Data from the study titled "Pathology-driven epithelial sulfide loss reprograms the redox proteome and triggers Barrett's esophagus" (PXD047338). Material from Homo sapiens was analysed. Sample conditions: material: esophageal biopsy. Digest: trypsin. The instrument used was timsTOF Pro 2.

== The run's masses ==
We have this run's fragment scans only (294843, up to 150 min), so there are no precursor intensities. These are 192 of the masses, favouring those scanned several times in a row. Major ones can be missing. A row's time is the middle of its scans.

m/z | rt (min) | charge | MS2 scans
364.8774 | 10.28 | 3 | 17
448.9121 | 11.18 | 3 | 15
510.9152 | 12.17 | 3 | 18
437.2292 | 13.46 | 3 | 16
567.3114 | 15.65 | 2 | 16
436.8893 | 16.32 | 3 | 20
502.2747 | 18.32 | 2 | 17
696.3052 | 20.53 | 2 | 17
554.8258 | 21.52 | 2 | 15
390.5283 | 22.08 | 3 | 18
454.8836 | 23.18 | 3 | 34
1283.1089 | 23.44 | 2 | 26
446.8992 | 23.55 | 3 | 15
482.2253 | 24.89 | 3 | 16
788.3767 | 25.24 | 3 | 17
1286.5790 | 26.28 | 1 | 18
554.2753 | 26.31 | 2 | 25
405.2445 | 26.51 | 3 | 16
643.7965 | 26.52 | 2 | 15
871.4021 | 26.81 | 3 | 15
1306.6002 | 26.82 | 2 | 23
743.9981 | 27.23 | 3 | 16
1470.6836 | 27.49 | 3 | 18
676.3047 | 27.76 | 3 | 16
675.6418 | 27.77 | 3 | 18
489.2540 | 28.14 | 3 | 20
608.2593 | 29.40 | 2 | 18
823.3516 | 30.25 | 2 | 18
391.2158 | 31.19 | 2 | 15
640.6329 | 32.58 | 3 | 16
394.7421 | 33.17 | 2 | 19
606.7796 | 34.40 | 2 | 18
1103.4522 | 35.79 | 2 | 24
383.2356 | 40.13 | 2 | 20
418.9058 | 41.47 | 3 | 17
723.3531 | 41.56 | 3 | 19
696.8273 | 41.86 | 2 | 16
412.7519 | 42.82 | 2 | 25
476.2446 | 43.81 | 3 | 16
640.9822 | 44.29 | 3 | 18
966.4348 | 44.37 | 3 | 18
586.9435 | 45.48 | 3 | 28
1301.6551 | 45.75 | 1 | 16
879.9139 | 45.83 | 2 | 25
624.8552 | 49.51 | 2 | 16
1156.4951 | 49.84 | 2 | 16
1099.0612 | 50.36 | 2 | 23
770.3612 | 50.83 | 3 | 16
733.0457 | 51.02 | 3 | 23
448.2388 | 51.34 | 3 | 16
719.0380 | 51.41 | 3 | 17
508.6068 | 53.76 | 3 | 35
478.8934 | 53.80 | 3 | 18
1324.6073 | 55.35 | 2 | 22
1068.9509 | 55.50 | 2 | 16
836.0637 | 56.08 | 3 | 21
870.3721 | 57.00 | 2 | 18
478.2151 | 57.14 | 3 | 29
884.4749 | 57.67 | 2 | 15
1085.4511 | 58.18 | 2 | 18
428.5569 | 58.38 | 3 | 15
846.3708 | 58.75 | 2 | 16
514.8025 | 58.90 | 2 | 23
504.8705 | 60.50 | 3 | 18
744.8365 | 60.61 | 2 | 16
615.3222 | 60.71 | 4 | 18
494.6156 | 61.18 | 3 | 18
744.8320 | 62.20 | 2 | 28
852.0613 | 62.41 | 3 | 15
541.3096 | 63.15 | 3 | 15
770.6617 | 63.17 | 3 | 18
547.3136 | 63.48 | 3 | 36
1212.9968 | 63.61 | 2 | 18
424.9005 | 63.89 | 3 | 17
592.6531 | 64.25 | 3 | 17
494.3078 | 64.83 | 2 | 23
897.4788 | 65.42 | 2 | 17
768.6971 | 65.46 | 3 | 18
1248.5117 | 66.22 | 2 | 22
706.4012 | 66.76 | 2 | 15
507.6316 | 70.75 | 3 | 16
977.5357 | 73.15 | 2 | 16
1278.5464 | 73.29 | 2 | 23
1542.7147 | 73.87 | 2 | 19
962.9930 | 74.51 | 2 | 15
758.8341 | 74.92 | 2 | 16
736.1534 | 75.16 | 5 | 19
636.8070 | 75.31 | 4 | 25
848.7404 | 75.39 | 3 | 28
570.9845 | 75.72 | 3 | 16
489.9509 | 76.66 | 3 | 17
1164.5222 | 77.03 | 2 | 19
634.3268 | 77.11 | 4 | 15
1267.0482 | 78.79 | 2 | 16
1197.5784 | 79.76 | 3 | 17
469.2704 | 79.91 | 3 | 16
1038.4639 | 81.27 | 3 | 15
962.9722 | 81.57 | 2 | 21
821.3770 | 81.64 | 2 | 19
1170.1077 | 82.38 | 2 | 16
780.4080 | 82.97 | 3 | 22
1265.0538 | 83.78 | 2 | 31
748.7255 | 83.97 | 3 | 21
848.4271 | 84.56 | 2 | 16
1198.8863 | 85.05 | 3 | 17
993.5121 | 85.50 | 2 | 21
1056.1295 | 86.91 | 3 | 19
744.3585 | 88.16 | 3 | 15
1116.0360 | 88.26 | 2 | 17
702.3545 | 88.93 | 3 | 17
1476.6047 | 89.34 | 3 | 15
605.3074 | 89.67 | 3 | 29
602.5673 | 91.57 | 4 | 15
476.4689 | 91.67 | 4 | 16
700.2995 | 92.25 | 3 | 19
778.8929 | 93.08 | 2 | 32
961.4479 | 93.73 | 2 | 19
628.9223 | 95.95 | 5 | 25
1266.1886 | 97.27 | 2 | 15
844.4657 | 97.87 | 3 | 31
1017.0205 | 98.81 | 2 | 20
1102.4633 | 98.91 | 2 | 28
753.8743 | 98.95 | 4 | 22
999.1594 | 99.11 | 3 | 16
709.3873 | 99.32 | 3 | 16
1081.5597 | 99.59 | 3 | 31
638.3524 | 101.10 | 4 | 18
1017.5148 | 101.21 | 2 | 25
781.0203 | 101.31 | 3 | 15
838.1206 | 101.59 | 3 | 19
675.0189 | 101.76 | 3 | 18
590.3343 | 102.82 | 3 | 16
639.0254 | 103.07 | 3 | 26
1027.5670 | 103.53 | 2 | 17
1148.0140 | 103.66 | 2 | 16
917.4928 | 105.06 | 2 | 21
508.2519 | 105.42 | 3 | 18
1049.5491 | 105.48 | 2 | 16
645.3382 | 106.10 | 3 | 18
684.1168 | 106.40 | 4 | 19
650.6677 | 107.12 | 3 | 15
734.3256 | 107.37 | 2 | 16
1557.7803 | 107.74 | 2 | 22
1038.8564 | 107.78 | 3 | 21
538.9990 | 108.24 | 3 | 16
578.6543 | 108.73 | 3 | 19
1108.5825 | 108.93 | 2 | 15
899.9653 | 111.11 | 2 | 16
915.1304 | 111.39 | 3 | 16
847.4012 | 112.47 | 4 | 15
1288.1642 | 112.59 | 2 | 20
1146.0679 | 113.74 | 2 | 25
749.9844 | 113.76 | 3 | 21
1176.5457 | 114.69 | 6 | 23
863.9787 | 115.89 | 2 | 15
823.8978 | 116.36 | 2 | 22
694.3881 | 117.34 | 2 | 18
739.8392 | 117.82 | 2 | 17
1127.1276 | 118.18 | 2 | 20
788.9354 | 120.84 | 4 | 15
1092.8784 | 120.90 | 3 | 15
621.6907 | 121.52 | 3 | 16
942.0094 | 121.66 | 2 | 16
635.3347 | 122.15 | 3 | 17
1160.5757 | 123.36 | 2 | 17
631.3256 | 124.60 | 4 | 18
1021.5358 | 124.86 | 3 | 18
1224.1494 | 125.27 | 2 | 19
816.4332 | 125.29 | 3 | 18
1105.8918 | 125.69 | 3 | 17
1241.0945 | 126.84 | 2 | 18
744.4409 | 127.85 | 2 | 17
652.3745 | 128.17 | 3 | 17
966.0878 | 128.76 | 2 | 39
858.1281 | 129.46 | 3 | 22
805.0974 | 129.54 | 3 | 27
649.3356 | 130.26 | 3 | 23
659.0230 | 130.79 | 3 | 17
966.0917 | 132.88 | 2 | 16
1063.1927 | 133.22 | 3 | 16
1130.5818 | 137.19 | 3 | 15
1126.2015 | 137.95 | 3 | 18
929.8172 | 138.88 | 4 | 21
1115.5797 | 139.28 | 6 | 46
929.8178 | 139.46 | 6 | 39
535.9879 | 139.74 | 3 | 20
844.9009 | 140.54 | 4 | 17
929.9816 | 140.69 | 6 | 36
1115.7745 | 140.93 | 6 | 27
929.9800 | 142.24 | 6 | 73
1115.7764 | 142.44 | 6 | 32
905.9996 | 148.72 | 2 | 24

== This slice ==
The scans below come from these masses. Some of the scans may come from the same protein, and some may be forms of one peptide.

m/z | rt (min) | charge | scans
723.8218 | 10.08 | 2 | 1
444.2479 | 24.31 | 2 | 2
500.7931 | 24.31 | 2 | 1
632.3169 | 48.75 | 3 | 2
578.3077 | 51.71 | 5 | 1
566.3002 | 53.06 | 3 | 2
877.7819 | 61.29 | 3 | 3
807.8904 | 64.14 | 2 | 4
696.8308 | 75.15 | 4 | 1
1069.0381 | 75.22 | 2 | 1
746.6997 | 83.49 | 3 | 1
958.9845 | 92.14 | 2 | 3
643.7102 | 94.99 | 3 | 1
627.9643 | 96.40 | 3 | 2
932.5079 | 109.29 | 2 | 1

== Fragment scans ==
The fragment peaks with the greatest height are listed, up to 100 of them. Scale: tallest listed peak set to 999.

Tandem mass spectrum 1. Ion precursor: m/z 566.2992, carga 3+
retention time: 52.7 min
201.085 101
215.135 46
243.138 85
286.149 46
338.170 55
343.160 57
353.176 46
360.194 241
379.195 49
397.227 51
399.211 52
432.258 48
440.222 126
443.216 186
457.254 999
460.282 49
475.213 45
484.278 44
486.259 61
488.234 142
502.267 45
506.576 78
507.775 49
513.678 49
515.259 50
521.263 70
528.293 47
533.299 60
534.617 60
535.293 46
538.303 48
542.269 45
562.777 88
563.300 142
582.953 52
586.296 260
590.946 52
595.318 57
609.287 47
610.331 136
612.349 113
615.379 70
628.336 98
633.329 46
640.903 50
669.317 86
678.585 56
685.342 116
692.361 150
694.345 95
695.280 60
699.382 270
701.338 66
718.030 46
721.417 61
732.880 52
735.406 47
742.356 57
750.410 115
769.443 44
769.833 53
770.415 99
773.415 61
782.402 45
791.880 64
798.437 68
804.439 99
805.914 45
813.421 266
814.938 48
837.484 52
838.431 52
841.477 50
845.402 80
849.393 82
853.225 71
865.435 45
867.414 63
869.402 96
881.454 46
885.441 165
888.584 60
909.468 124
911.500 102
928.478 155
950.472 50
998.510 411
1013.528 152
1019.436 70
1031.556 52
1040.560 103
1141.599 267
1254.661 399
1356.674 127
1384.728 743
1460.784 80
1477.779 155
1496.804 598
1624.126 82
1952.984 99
Ranking:
* AELEIQKDALEPGQR | 0.99
Source protein: Adenine phosphoribosyltransferase (APRT, P07741)
Assigned peaks: y4 (457.254); y13 (1496.804); b9 (998.510); y11 (1254.661); y6 (699.382); y10 (1141.599); y14++ (813.421); y5 (586.296); y3 (360.194); b4 (443.216); y8 (885.441); y9 (1013.528); y12++ (692.361); y4-NH3 (440.222); b8-H2O (909.468); b2 (201.085); y14-H2O++ (804.439); y7 (770.415); y2-NH3 (286.149); internal LEIQ (484.278)

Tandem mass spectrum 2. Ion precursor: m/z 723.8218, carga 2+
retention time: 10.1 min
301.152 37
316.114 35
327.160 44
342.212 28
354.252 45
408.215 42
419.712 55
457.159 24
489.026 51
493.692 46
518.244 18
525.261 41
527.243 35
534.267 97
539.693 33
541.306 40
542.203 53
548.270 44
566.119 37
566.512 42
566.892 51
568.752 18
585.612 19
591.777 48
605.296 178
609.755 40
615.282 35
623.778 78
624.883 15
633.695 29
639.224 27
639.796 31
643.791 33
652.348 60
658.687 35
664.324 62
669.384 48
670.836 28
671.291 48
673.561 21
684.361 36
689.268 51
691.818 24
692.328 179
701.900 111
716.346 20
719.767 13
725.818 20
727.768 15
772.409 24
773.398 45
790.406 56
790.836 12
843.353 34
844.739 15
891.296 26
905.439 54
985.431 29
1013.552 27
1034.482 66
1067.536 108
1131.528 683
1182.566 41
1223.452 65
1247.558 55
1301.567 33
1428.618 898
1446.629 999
Ranking:
* EADPEDGKPVM[+15.9949]DK | 0.99
Source protein: Calpastatin (CAST, P20810)
Assigned peaks: precursor (1446.629); y10 (1131.528); y5 (605.296); y10-CH4SO (1067.536); y11++ (623.778); y9 (1034.482); y7 (790.406); y8 (905.439); b5 (542.203); y7-NH3 (773.398); y11-CH4SO (1182.566); internal DGK (301.152); y11-NH3++ (615.282); internal PEDGK (527.243); b3 (316.114); b6-H2O (639.224); precursor-CH4SO++ (691.818); y7-H2O (772.409)

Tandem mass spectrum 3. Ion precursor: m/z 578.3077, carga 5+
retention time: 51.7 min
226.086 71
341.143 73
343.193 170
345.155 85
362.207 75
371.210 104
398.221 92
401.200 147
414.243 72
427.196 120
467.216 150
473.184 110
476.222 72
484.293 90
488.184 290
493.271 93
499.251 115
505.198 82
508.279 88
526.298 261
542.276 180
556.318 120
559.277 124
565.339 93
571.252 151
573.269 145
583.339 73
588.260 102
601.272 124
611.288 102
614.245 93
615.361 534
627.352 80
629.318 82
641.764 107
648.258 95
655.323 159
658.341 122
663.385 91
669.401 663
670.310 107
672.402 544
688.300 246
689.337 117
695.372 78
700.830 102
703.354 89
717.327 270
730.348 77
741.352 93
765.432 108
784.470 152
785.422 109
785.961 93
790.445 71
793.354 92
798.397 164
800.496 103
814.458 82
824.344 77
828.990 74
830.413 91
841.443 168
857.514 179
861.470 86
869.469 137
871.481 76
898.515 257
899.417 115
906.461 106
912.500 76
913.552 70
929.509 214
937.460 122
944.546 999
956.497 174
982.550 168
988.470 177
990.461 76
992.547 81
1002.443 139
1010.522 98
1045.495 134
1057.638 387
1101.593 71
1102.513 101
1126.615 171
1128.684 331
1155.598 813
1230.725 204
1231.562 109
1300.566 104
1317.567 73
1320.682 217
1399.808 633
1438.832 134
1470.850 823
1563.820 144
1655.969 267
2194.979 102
Ranking:
* TKPQDM[+15.9949]ISAGGESVAGITAISGKPGDKKK | 0.99
Source protein: Calpastatin (CAST, P20810)
Assigned peaks: y9 (944.546); y15 (1470.850); y14 (1399.808); y6 (672.402); y12++ (615.361); y10 (1057.638); y11 (1128.684); b6 (717.327); internal PGDKK (526.298); internal PQDM[+15.9949]IS (688.300); y27-H2O++ (1320.682); y28+++ (929.509); y8 (857.514); b9 (988.470); b10 (1045.495); y11-NH3++ (556.318); b8-H2O (899.417); b12 (1231.562); b13-H2O (1300.566); y7 (800.496); b14-NH3++ (700.830); b11 (1102.513); b7 (830.413); y13-NH3++ (663.385); y17++ (828.990); internal PQD (341.143)

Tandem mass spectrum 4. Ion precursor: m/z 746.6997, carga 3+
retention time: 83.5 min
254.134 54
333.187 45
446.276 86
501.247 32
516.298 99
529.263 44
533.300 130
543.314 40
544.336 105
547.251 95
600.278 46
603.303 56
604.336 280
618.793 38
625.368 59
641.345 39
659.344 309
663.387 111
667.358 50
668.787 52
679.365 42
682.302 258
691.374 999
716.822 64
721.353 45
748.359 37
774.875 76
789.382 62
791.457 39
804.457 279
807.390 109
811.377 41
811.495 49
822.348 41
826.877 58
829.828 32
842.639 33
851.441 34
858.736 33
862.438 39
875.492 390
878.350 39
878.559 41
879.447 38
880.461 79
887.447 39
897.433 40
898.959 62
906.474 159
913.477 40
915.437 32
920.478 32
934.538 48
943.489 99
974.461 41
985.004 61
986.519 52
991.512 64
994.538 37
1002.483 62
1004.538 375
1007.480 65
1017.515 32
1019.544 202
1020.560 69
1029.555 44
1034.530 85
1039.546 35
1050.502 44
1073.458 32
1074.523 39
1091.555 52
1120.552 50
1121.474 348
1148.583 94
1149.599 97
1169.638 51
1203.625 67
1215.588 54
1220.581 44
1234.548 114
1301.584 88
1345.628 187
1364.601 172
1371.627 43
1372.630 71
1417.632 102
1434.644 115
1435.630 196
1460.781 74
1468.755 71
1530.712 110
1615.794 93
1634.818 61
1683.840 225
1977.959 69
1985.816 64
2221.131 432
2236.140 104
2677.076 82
Ranking:
* VEKDTM[+15.9949]SDQALEALSASLGTR | 0.90
Source protein: Calpastatin (CAST, P20810)
Assigned peaks: y7 (691.374); y9 (875.492); y10 (1004.538); b10 (1121.474); y6 (604.336); y8 (804.457); b12++ (682.302); y5 (533.300); b13 (1434.644); b11 (1234.548); b14-NH3 (1530.712); b13-NH3 (1417.632); y4 (446.276); y10-H2O (986.519); y3 (333.187)

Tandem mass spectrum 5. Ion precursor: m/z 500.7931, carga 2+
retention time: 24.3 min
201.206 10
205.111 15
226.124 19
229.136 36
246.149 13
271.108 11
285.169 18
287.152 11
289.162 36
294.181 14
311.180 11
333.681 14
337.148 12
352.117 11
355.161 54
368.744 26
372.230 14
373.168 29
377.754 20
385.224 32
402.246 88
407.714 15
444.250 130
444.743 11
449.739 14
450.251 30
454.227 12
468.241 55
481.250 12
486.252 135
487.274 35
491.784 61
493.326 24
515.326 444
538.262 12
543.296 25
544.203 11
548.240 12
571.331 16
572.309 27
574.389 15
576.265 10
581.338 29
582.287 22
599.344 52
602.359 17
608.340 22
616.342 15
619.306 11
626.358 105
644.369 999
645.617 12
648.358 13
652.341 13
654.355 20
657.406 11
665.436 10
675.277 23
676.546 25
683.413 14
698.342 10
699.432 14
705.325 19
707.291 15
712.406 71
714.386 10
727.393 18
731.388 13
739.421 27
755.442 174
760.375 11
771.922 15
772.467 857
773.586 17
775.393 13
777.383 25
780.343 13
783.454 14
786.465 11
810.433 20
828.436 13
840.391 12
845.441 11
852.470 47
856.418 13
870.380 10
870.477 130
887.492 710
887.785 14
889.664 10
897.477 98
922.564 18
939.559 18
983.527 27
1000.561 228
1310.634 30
Ranking:
* IDKELINR | 0.99
Source protein: Tryptophan--tRNA ligase, cytoplasmic (WARS1, P23381)
Assigned peaks: y5 (644.369); y6 (772.467); y7 (887.492); y4 (515.326); y6-NH3 (755.442); b4 (486.252); y7-NH3 (870.477); y7++ (444.250); y5-H2O (626.358); y3 (402.246); precursor-H2O++ (491.784); b4-H2O (468.241); internal DKE-H2O (355.161); b5 (599.344); y2 (289.162); y3-NH3 (385.224); internal DKE (373.168)

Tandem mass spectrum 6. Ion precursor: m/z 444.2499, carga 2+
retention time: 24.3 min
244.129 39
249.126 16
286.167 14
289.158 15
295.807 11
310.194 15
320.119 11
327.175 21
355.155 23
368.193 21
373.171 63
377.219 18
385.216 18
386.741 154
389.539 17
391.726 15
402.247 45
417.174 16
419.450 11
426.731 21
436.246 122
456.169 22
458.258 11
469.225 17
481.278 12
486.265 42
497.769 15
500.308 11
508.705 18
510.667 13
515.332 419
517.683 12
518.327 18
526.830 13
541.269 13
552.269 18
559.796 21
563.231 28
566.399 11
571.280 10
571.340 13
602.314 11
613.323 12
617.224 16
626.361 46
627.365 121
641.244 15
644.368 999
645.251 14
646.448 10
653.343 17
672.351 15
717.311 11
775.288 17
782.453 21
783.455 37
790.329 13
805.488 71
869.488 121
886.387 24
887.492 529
Ranking:
* DKELVQR | 0.45
* DKELINR | 0.15
Assigned peaks (best match): y5 (644.368); precursor (887.492); y4 (515.332); y6++ (386.741); b3 (373.171); y5-H2O (626.361); y3 (402.247); b4 (486.265); b2 (244.129); b3-H2O (355.155); y3-NH3 (385.216); b4-NH3 (469.225)

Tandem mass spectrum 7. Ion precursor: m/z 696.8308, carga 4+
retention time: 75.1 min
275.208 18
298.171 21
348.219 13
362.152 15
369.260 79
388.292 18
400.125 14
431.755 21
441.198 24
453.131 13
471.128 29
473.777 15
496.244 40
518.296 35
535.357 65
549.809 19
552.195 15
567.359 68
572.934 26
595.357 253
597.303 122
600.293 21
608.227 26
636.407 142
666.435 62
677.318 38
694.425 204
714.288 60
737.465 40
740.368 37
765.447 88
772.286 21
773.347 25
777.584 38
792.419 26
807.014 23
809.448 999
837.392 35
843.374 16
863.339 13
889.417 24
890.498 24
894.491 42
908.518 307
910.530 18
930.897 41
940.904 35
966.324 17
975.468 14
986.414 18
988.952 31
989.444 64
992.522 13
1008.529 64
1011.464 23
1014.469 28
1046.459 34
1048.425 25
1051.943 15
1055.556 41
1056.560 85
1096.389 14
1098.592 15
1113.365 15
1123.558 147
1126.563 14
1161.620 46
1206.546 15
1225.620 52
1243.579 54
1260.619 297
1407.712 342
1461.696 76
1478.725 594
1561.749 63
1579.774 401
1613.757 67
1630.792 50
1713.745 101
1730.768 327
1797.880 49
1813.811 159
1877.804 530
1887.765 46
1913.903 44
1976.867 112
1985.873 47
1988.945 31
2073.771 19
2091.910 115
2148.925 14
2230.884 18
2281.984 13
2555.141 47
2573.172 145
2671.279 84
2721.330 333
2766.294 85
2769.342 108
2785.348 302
Ranking: no confident match

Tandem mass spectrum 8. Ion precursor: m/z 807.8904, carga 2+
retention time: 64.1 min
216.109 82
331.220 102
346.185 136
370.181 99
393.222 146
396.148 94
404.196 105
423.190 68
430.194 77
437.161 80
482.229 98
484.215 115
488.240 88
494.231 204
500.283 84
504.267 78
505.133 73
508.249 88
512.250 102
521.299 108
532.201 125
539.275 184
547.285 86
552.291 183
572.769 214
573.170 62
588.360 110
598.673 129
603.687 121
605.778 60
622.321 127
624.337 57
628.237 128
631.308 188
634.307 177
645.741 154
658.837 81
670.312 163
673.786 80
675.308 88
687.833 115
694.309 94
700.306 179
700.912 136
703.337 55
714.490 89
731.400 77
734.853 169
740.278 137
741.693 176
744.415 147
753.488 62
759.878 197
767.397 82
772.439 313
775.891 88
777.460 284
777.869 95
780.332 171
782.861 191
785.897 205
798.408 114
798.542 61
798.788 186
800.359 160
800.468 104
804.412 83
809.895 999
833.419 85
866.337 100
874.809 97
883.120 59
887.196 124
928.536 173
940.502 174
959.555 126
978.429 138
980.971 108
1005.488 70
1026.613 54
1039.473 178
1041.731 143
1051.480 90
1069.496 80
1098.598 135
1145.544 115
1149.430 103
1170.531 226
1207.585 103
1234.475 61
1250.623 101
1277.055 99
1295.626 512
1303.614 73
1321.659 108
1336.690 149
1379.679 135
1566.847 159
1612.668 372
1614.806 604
Ranking:
* YGVQVM[+15.9949]GSGLLAEM[+15.9949]K | 0.90
Source protein: F-actin-uncapping protein LRRC16A (CARMIL1, Q5VZK9)
Assigned peaks: y12 (1295.626); y4 (494.231); b13 (1321.659); b6 (694.309); y10-NH3 (1051.480); precursor-CH4SO++ (775.891); b5 (547.285); b13-H2O (1303.614); y3 (423.190)

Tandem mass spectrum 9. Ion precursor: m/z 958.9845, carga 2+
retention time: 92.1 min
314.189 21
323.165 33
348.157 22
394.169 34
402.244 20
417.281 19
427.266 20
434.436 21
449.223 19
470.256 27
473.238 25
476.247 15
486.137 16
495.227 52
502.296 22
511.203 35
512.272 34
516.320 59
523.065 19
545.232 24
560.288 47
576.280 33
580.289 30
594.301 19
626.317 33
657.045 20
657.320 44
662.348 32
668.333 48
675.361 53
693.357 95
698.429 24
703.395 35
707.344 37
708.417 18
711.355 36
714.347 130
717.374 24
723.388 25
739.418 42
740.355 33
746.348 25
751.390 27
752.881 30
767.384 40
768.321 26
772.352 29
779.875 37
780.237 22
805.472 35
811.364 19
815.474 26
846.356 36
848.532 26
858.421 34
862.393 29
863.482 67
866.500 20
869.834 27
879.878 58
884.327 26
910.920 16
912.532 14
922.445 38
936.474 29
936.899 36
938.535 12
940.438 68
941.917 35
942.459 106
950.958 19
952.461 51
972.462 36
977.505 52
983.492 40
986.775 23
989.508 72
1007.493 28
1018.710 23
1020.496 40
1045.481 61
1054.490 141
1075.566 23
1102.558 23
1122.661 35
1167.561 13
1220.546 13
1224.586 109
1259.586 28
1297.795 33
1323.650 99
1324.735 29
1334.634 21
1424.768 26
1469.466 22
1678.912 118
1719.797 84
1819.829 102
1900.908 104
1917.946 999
Ranking:
* M[+15.9949]SIFVVGINPEGPAAADGR | 0.99
Source protein: InaD-like protein (PATJ, Q8NI35)
Assigned peaks: y11 (1054.490); y8 (714.347); y13 (1224.586); y14 (1323.650); b6 (693.357); y10 (940.438); b8 (863.482); b6-H2O (675.361); b9 (977.505); b4 (495.227); y6 (560.288); y7 (657.320); y10-H2O (922.445); b5-H2O (576.280); y14++ (662.348); b3 (348.157); b5 (594.301); y12 (1167.561)

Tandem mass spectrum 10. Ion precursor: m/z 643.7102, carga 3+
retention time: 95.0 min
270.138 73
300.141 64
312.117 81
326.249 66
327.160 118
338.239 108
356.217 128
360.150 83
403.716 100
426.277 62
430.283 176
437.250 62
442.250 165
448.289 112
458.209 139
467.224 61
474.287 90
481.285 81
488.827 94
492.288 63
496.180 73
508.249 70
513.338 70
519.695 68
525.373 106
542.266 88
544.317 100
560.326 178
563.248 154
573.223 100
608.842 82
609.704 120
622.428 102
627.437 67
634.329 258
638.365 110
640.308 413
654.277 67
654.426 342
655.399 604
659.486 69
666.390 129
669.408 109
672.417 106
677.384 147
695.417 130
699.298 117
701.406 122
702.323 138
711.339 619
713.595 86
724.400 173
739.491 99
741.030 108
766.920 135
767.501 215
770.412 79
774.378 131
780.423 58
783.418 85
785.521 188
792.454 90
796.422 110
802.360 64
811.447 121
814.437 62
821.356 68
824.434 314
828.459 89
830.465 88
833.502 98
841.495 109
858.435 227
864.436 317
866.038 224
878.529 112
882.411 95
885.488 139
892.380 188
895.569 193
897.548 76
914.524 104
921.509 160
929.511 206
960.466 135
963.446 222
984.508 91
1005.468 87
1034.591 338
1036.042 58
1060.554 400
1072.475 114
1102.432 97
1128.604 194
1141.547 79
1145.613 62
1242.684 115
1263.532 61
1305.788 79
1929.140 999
Ranking:
* KALIEVLQPLIAEHQAR | 0.90
Source protein: Tryptophan--tRNA ligase, cytoplasmic (WARS1, P23381)
Assigned peaks: precursor (1929.140); y5 (640.308); b6 (654.426); y9 (1034.591); y7 (824.434); b7 (767.501); b8 (895.569); b8-NH3 (878.529); b8++ (448.289); y11++ (638.365); y7-H2O++ (403.716); b15-H2O++ (833.502); y10-NH3 (1145.613)

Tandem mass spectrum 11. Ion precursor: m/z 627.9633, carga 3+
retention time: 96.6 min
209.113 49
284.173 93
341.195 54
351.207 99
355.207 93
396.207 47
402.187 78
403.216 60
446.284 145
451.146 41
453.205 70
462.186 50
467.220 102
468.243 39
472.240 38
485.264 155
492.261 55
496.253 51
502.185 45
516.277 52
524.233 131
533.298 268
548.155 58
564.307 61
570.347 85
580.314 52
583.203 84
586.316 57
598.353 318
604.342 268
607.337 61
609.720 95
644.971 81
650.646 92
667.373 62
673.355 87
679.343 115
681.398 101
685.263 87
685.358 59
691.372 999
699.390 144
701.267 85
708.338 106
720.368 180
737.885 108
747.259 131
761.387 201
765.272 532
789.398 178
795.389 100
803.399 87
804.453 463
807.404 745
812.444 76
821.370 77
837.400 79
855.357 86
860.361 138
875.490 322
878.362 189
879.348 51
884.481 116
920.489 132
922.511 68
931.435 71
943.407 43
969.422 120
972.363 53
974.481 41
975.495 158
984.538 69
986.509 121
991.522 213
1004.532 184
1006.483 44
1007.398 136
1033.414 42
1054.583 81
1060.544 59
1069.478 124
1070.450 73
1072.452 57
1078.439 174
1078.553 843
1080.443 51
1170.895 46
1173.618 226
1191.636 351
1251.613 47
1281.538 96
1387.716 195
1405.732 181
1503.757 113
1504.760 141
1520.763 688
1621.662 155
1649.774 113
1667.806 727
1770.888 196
Compared with scan 4, the neutral mass is about 356.21 Da lighter. The peaks in common include that scan's y5, y6, y7, y8, y9 and y10. Moved by the same mass: scan 4's b10 to 765.272 (b7 here), b13 to 1078.439 (b10 here).
Ranking:
* DTM[+15.9949]SDQALEALSASLGTR | 0.90
Source protein: Calpastatin (CAST, P20810)
Assigned peaks: y7 (691.372); b7 (765.272); y8 (804.453); y9 (875.490); y6 (604.342); y5 (533.298); b8 (878.362); y10 (1004.532); b10 (1078.439); b8-H2O (860.361); b9 (1007.398); b7-H2O (747.259); y10-H2O (986.509); y7-H2O (673.355); b5-H2O (548.155); y12-NH3++ (586.316); y5-NH3 (516.277); b4 (451.146)

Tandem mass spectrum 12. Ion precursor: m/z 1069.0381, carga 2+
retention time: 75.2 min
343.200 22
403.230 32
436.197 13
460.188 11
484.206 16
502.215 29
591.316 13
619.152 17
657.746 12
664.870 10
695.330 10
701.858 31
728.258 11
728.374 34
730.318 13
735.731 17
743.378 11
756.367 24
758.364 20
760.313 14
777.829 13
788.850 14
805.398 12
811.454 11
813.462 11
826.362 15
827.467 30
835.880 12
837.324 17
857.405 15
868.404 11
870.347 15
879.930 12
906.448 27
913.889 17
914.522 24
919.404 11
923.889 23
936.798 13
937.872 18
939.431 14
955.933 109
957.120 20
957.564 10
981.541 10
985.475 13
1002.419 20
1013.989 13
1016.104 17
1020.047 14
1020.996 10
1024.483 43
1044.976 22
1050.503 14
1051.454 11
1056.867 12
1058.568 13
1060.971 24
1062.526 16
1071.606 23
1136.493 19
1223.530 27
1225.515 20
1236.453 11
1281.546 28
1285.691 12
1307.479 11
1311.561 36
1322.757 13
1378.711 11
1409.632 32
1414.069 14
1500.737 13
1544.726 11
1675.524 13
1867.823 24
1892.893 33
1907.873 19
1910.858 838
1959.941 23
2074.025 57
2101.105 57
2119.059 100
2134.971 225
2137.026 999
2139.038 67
Ranking:
* ILPGSM[+15.9949]IVSSDDTVDSTIDR | 0.90
Source protein: Lariat debranching enzyme (DBR1, Q9UK59)
Assigned peaks: precursor (2137.026); y18 (1910.858); y18++ (955.933); y13 (1409.632); y3 (403.230); b8 (827.467); y11 (1223.530); y8 (906.448); y19-CH4SO (1959.941); y10 (1136.493); y7 (805.398)

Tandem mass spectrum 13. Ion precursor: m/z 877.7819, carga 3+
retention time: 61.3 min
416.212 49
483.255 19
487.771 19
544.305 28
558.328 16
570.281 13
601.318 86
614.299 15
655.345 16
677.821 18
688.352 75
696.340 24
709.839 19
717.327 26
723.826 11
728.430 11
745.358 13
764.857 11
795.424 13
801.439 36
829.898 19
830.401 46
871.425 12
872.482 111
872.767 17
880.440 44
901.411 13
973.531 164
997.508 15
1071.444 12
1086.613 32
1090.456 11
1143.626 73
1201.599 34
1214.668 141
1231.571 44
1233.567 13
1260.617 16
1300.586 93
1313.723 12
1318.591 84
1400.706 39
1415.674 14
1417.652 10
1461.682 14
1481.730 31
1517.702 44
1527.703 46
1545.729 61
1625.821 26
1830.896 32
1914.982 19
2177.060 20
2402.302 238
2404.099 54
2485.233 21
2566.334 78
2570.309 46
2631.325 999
Against scan 3, this peptide measures about 256.18 Da lighter. Recurring here: that scan's b6, b7 and b12. Shifted by that mass: that scan's y7 to 544.305 (y5 here), y9 to 688.352 (y7 here), y14 to 1143.626 (y12 here), y15 to 1214.668 (y13 here).
Ranking:
* TKPQDM[+15.9949]ISAGGESVAGITAISGKPGDK | 0.99
Source protein: Calpastatin (CAST, P20810)
Assigned peaks: precursor (2631.325); y10 (973.531); y13 (1214.668); y9 (872.482); b13-H2O (1300.586); b13 (1318.591); y7 (688.352); y12 (1143.626); b16 (1545.729); y4 (416.212); b7 (830.401); b16-H2O (1527.703); b12 (1231.571); b18++ (880.440); y8 (801.439); y25++ (1201.599); y11 (1086.613); b19 (1830.896); y5 (544.305); b6 (717.327); y18-H2O (1625.821); b26 (2485.233); y23 (2177.060); b17++ (829.898); y21 (1914.982); b5 (570.281); y14 (1313.723); b18-H2O++ (871.425); b16-NH3++ (764.857); b14 (1417.652)

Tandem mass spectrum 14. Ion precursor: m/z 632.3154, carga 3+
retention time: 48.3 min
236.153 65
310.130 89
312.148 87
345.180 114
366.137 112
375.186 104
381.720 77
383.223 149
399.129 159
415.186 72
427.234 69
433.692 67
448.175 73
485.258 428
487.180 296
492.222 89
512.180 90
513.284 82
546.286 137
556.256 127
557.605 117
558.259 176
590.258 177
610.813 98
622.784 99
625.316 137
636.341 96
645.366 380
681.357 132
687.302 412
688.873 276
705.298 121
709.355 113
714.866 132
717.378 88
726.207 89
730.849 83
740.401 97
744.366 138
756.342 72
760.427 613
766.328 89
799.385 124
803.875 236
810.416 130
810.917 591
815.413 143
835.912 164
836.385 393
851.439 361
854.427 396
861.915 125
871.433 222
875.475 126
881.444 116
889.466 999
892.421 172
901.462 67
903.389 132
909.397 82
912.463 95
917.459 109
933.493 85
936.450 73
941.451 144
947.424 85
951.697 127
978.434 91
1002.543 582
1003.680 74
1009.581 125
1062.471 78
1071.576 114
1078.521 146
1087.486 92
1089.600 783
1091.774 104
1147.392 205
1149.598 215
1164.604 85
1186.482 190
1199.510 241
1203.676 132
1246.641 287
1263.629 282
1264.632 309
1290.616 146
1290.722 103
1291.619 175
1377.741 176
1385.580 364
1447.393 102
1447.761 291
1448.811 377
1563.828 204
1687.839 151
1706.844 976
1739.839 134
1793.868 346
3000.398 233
Ranking:
* TSSGDASSLSIEETNKLR | 0.99
Source protein: U4/U6.U5 tri-snRNP-associated protein 1 (SART1, O43290)
Assigned peaks: y7 (889.466); y16 (1706.844); y9 (1089.600); y6 (760.427); y8 (1002.543); y11++ (645.366); y17 (1793.868); y13 (1447.761); y12++ (688.873); y15++ (810.416); y9-H2O (1071.576); internal SSLS (375.186); y11-H2O++ (636.341); b5 (448.175)

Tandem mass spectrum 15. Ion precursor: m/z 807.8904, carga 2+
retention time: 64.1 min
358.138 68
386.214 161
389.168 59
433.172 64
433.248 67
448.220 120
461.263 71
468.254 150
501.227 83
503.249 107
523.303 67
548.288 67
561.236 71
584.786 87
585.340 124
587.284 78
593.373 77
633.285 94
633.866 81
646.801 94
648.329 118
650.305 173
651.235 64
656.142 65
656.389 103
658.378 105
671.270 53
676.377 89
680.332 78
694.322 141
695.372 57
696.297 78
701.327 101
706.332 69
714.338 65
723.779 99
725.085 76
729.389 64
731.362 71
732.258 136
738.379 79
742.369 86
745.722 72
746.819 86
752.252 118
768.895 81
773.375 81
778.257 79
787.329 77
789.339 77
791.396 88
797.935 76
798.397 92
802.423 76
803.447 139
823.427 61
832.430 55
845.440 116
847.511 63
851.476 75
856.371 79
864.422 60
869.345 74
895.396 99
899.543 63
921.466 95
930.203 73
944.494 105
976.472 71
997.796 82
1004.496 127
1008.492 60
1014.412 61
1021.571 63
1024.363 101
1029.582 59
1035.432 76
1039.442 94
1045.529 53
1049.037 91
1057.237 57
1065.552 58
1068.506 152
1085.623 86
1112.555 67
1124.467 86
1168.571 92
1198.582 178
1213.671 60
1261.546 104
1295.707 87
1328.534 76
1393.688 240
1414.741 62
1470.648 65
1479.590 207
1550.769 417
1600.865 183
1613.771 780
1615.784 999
Ranking:
* YGVQVM[+15.9949]GSGLLAEM[+15.9949]K | 0.90
Source protein: F-actin-uncapping protein LRRC16A (CARMIL1, Q5VZK9)
Assigned peaks: y10 (1068.506); b6 (694.322); b4 (448.220); y12++ (648.329); b9 (895.396); y9 (921.466); b10 (1008.492)

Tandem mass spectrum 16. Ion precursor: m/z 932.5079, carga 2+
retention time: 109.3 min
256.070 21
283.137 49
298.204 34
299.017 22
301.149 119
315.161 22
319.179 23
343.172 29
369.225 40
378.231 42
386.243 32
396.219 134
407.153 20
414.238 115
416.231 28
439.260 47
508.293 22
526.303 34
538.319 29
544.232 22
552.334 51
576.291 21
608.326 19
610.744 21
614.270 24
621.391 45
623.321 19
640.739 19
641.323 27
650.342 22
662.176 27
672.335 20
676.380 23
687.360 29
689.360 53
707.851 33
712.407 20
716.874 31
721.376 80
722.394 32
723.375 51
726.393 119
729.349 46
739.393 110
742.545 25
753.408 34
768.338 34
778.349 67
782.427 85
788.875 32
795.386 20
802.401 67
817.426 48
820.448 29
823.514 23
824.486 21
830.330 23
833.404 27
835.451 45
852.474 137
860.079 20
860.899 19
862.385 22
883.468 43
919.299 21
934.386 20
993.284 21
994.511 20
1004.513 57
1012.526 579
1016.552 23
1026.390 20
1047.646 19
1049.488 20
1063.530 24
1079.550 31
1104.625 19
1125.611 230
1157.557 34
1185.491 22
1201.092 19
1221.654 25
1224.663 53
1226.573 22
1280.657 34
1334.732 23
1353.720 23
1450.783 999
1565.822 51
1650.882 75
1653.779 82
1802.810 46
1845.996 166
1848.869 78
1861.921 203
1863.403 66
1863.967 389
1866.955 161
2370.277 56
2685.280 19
Ranking:
* VNSLPEVLPILNSDEPK | 0.99
Source protein: Integrin alpha-6 (ITGA6, P23229)
Assigned peaks: y13 (1450.783); y9 (1012.526); y10 (1125.611); b8 (852.474); b4-H2O (396.219); b3 (301.149); b4 (414.238); b7 (739.393); y14++ (782.427); b7-H2O (721.376); y15 (1650.882); y7 (802.401); y11 (1224.663); b3-H2O (283.137); y15-NH3++ (817.426); b8-NH3 (835.451); y13-H2O++ (716.874); y12 (1353.720); a8 (824.486); y9-H2O (994.511)

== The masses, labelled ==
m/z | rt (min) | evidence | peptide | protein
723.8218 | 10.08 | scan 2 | EADPEDGKPVM[+15.9949]DK | CAST
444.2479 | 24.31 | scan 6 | DKELVQR (only a guess) | -
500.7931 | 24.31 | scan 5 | IDKELINR | WARS1
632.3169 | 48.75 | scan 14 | TSSGDASSLSIEETNKLR | SART1
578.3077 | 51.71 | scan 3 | TKPQDM[+15.9949]ISAGGESVAGITAISGKPGDKKK | CAST
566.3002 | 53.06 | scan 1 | AELEIQKDALEPGQR | APRT
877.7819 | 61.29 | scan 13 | TKPQDM[+15.9949]ISAGGESVAGITAISGKPGDK | CAST
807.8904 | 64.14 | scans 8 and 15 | YGVQVM[+15.9949]GSGLLAEM[+15.9949]K | CARMIL1
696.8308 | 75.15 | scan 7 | unlabelled | -
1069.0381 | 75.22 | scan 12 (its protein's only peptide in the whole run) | ILPGSM[+15.9949]IVSSDDTVDSTIDR | DBR1 (rests on one peptide)
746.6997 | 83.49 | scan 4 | VEKDTM[+15.9949]SDQALEALSASLGTR | CAST
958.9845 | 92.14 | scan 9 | M[+15.9949]SIFVVGINPEGPAAADGR | PATJ
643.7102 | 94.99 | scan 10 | KALIEVLQPLIAEHQAR | WARS1
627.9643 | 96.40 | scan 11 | DTM[+15.9949]SDQALEALSASLGTR | CAST
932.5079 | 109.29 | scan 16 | VNSLPEVLPILNSDEPK | ITGA6

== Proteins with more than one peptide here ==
- Scans 2, 3, 4, 11 and 13: 5 peptides of Calpastatin (CAST, P20810). These scans cover residues 101-129, 281-301 and 445-457 of its 708 residues.
- Scans 5 and 10: 2 peptides of Tryptophan--tRNA ligase, cytoplasmic (WARS1, P23381). These scans cover residues 112-119 and 432-448 of its 471 residues.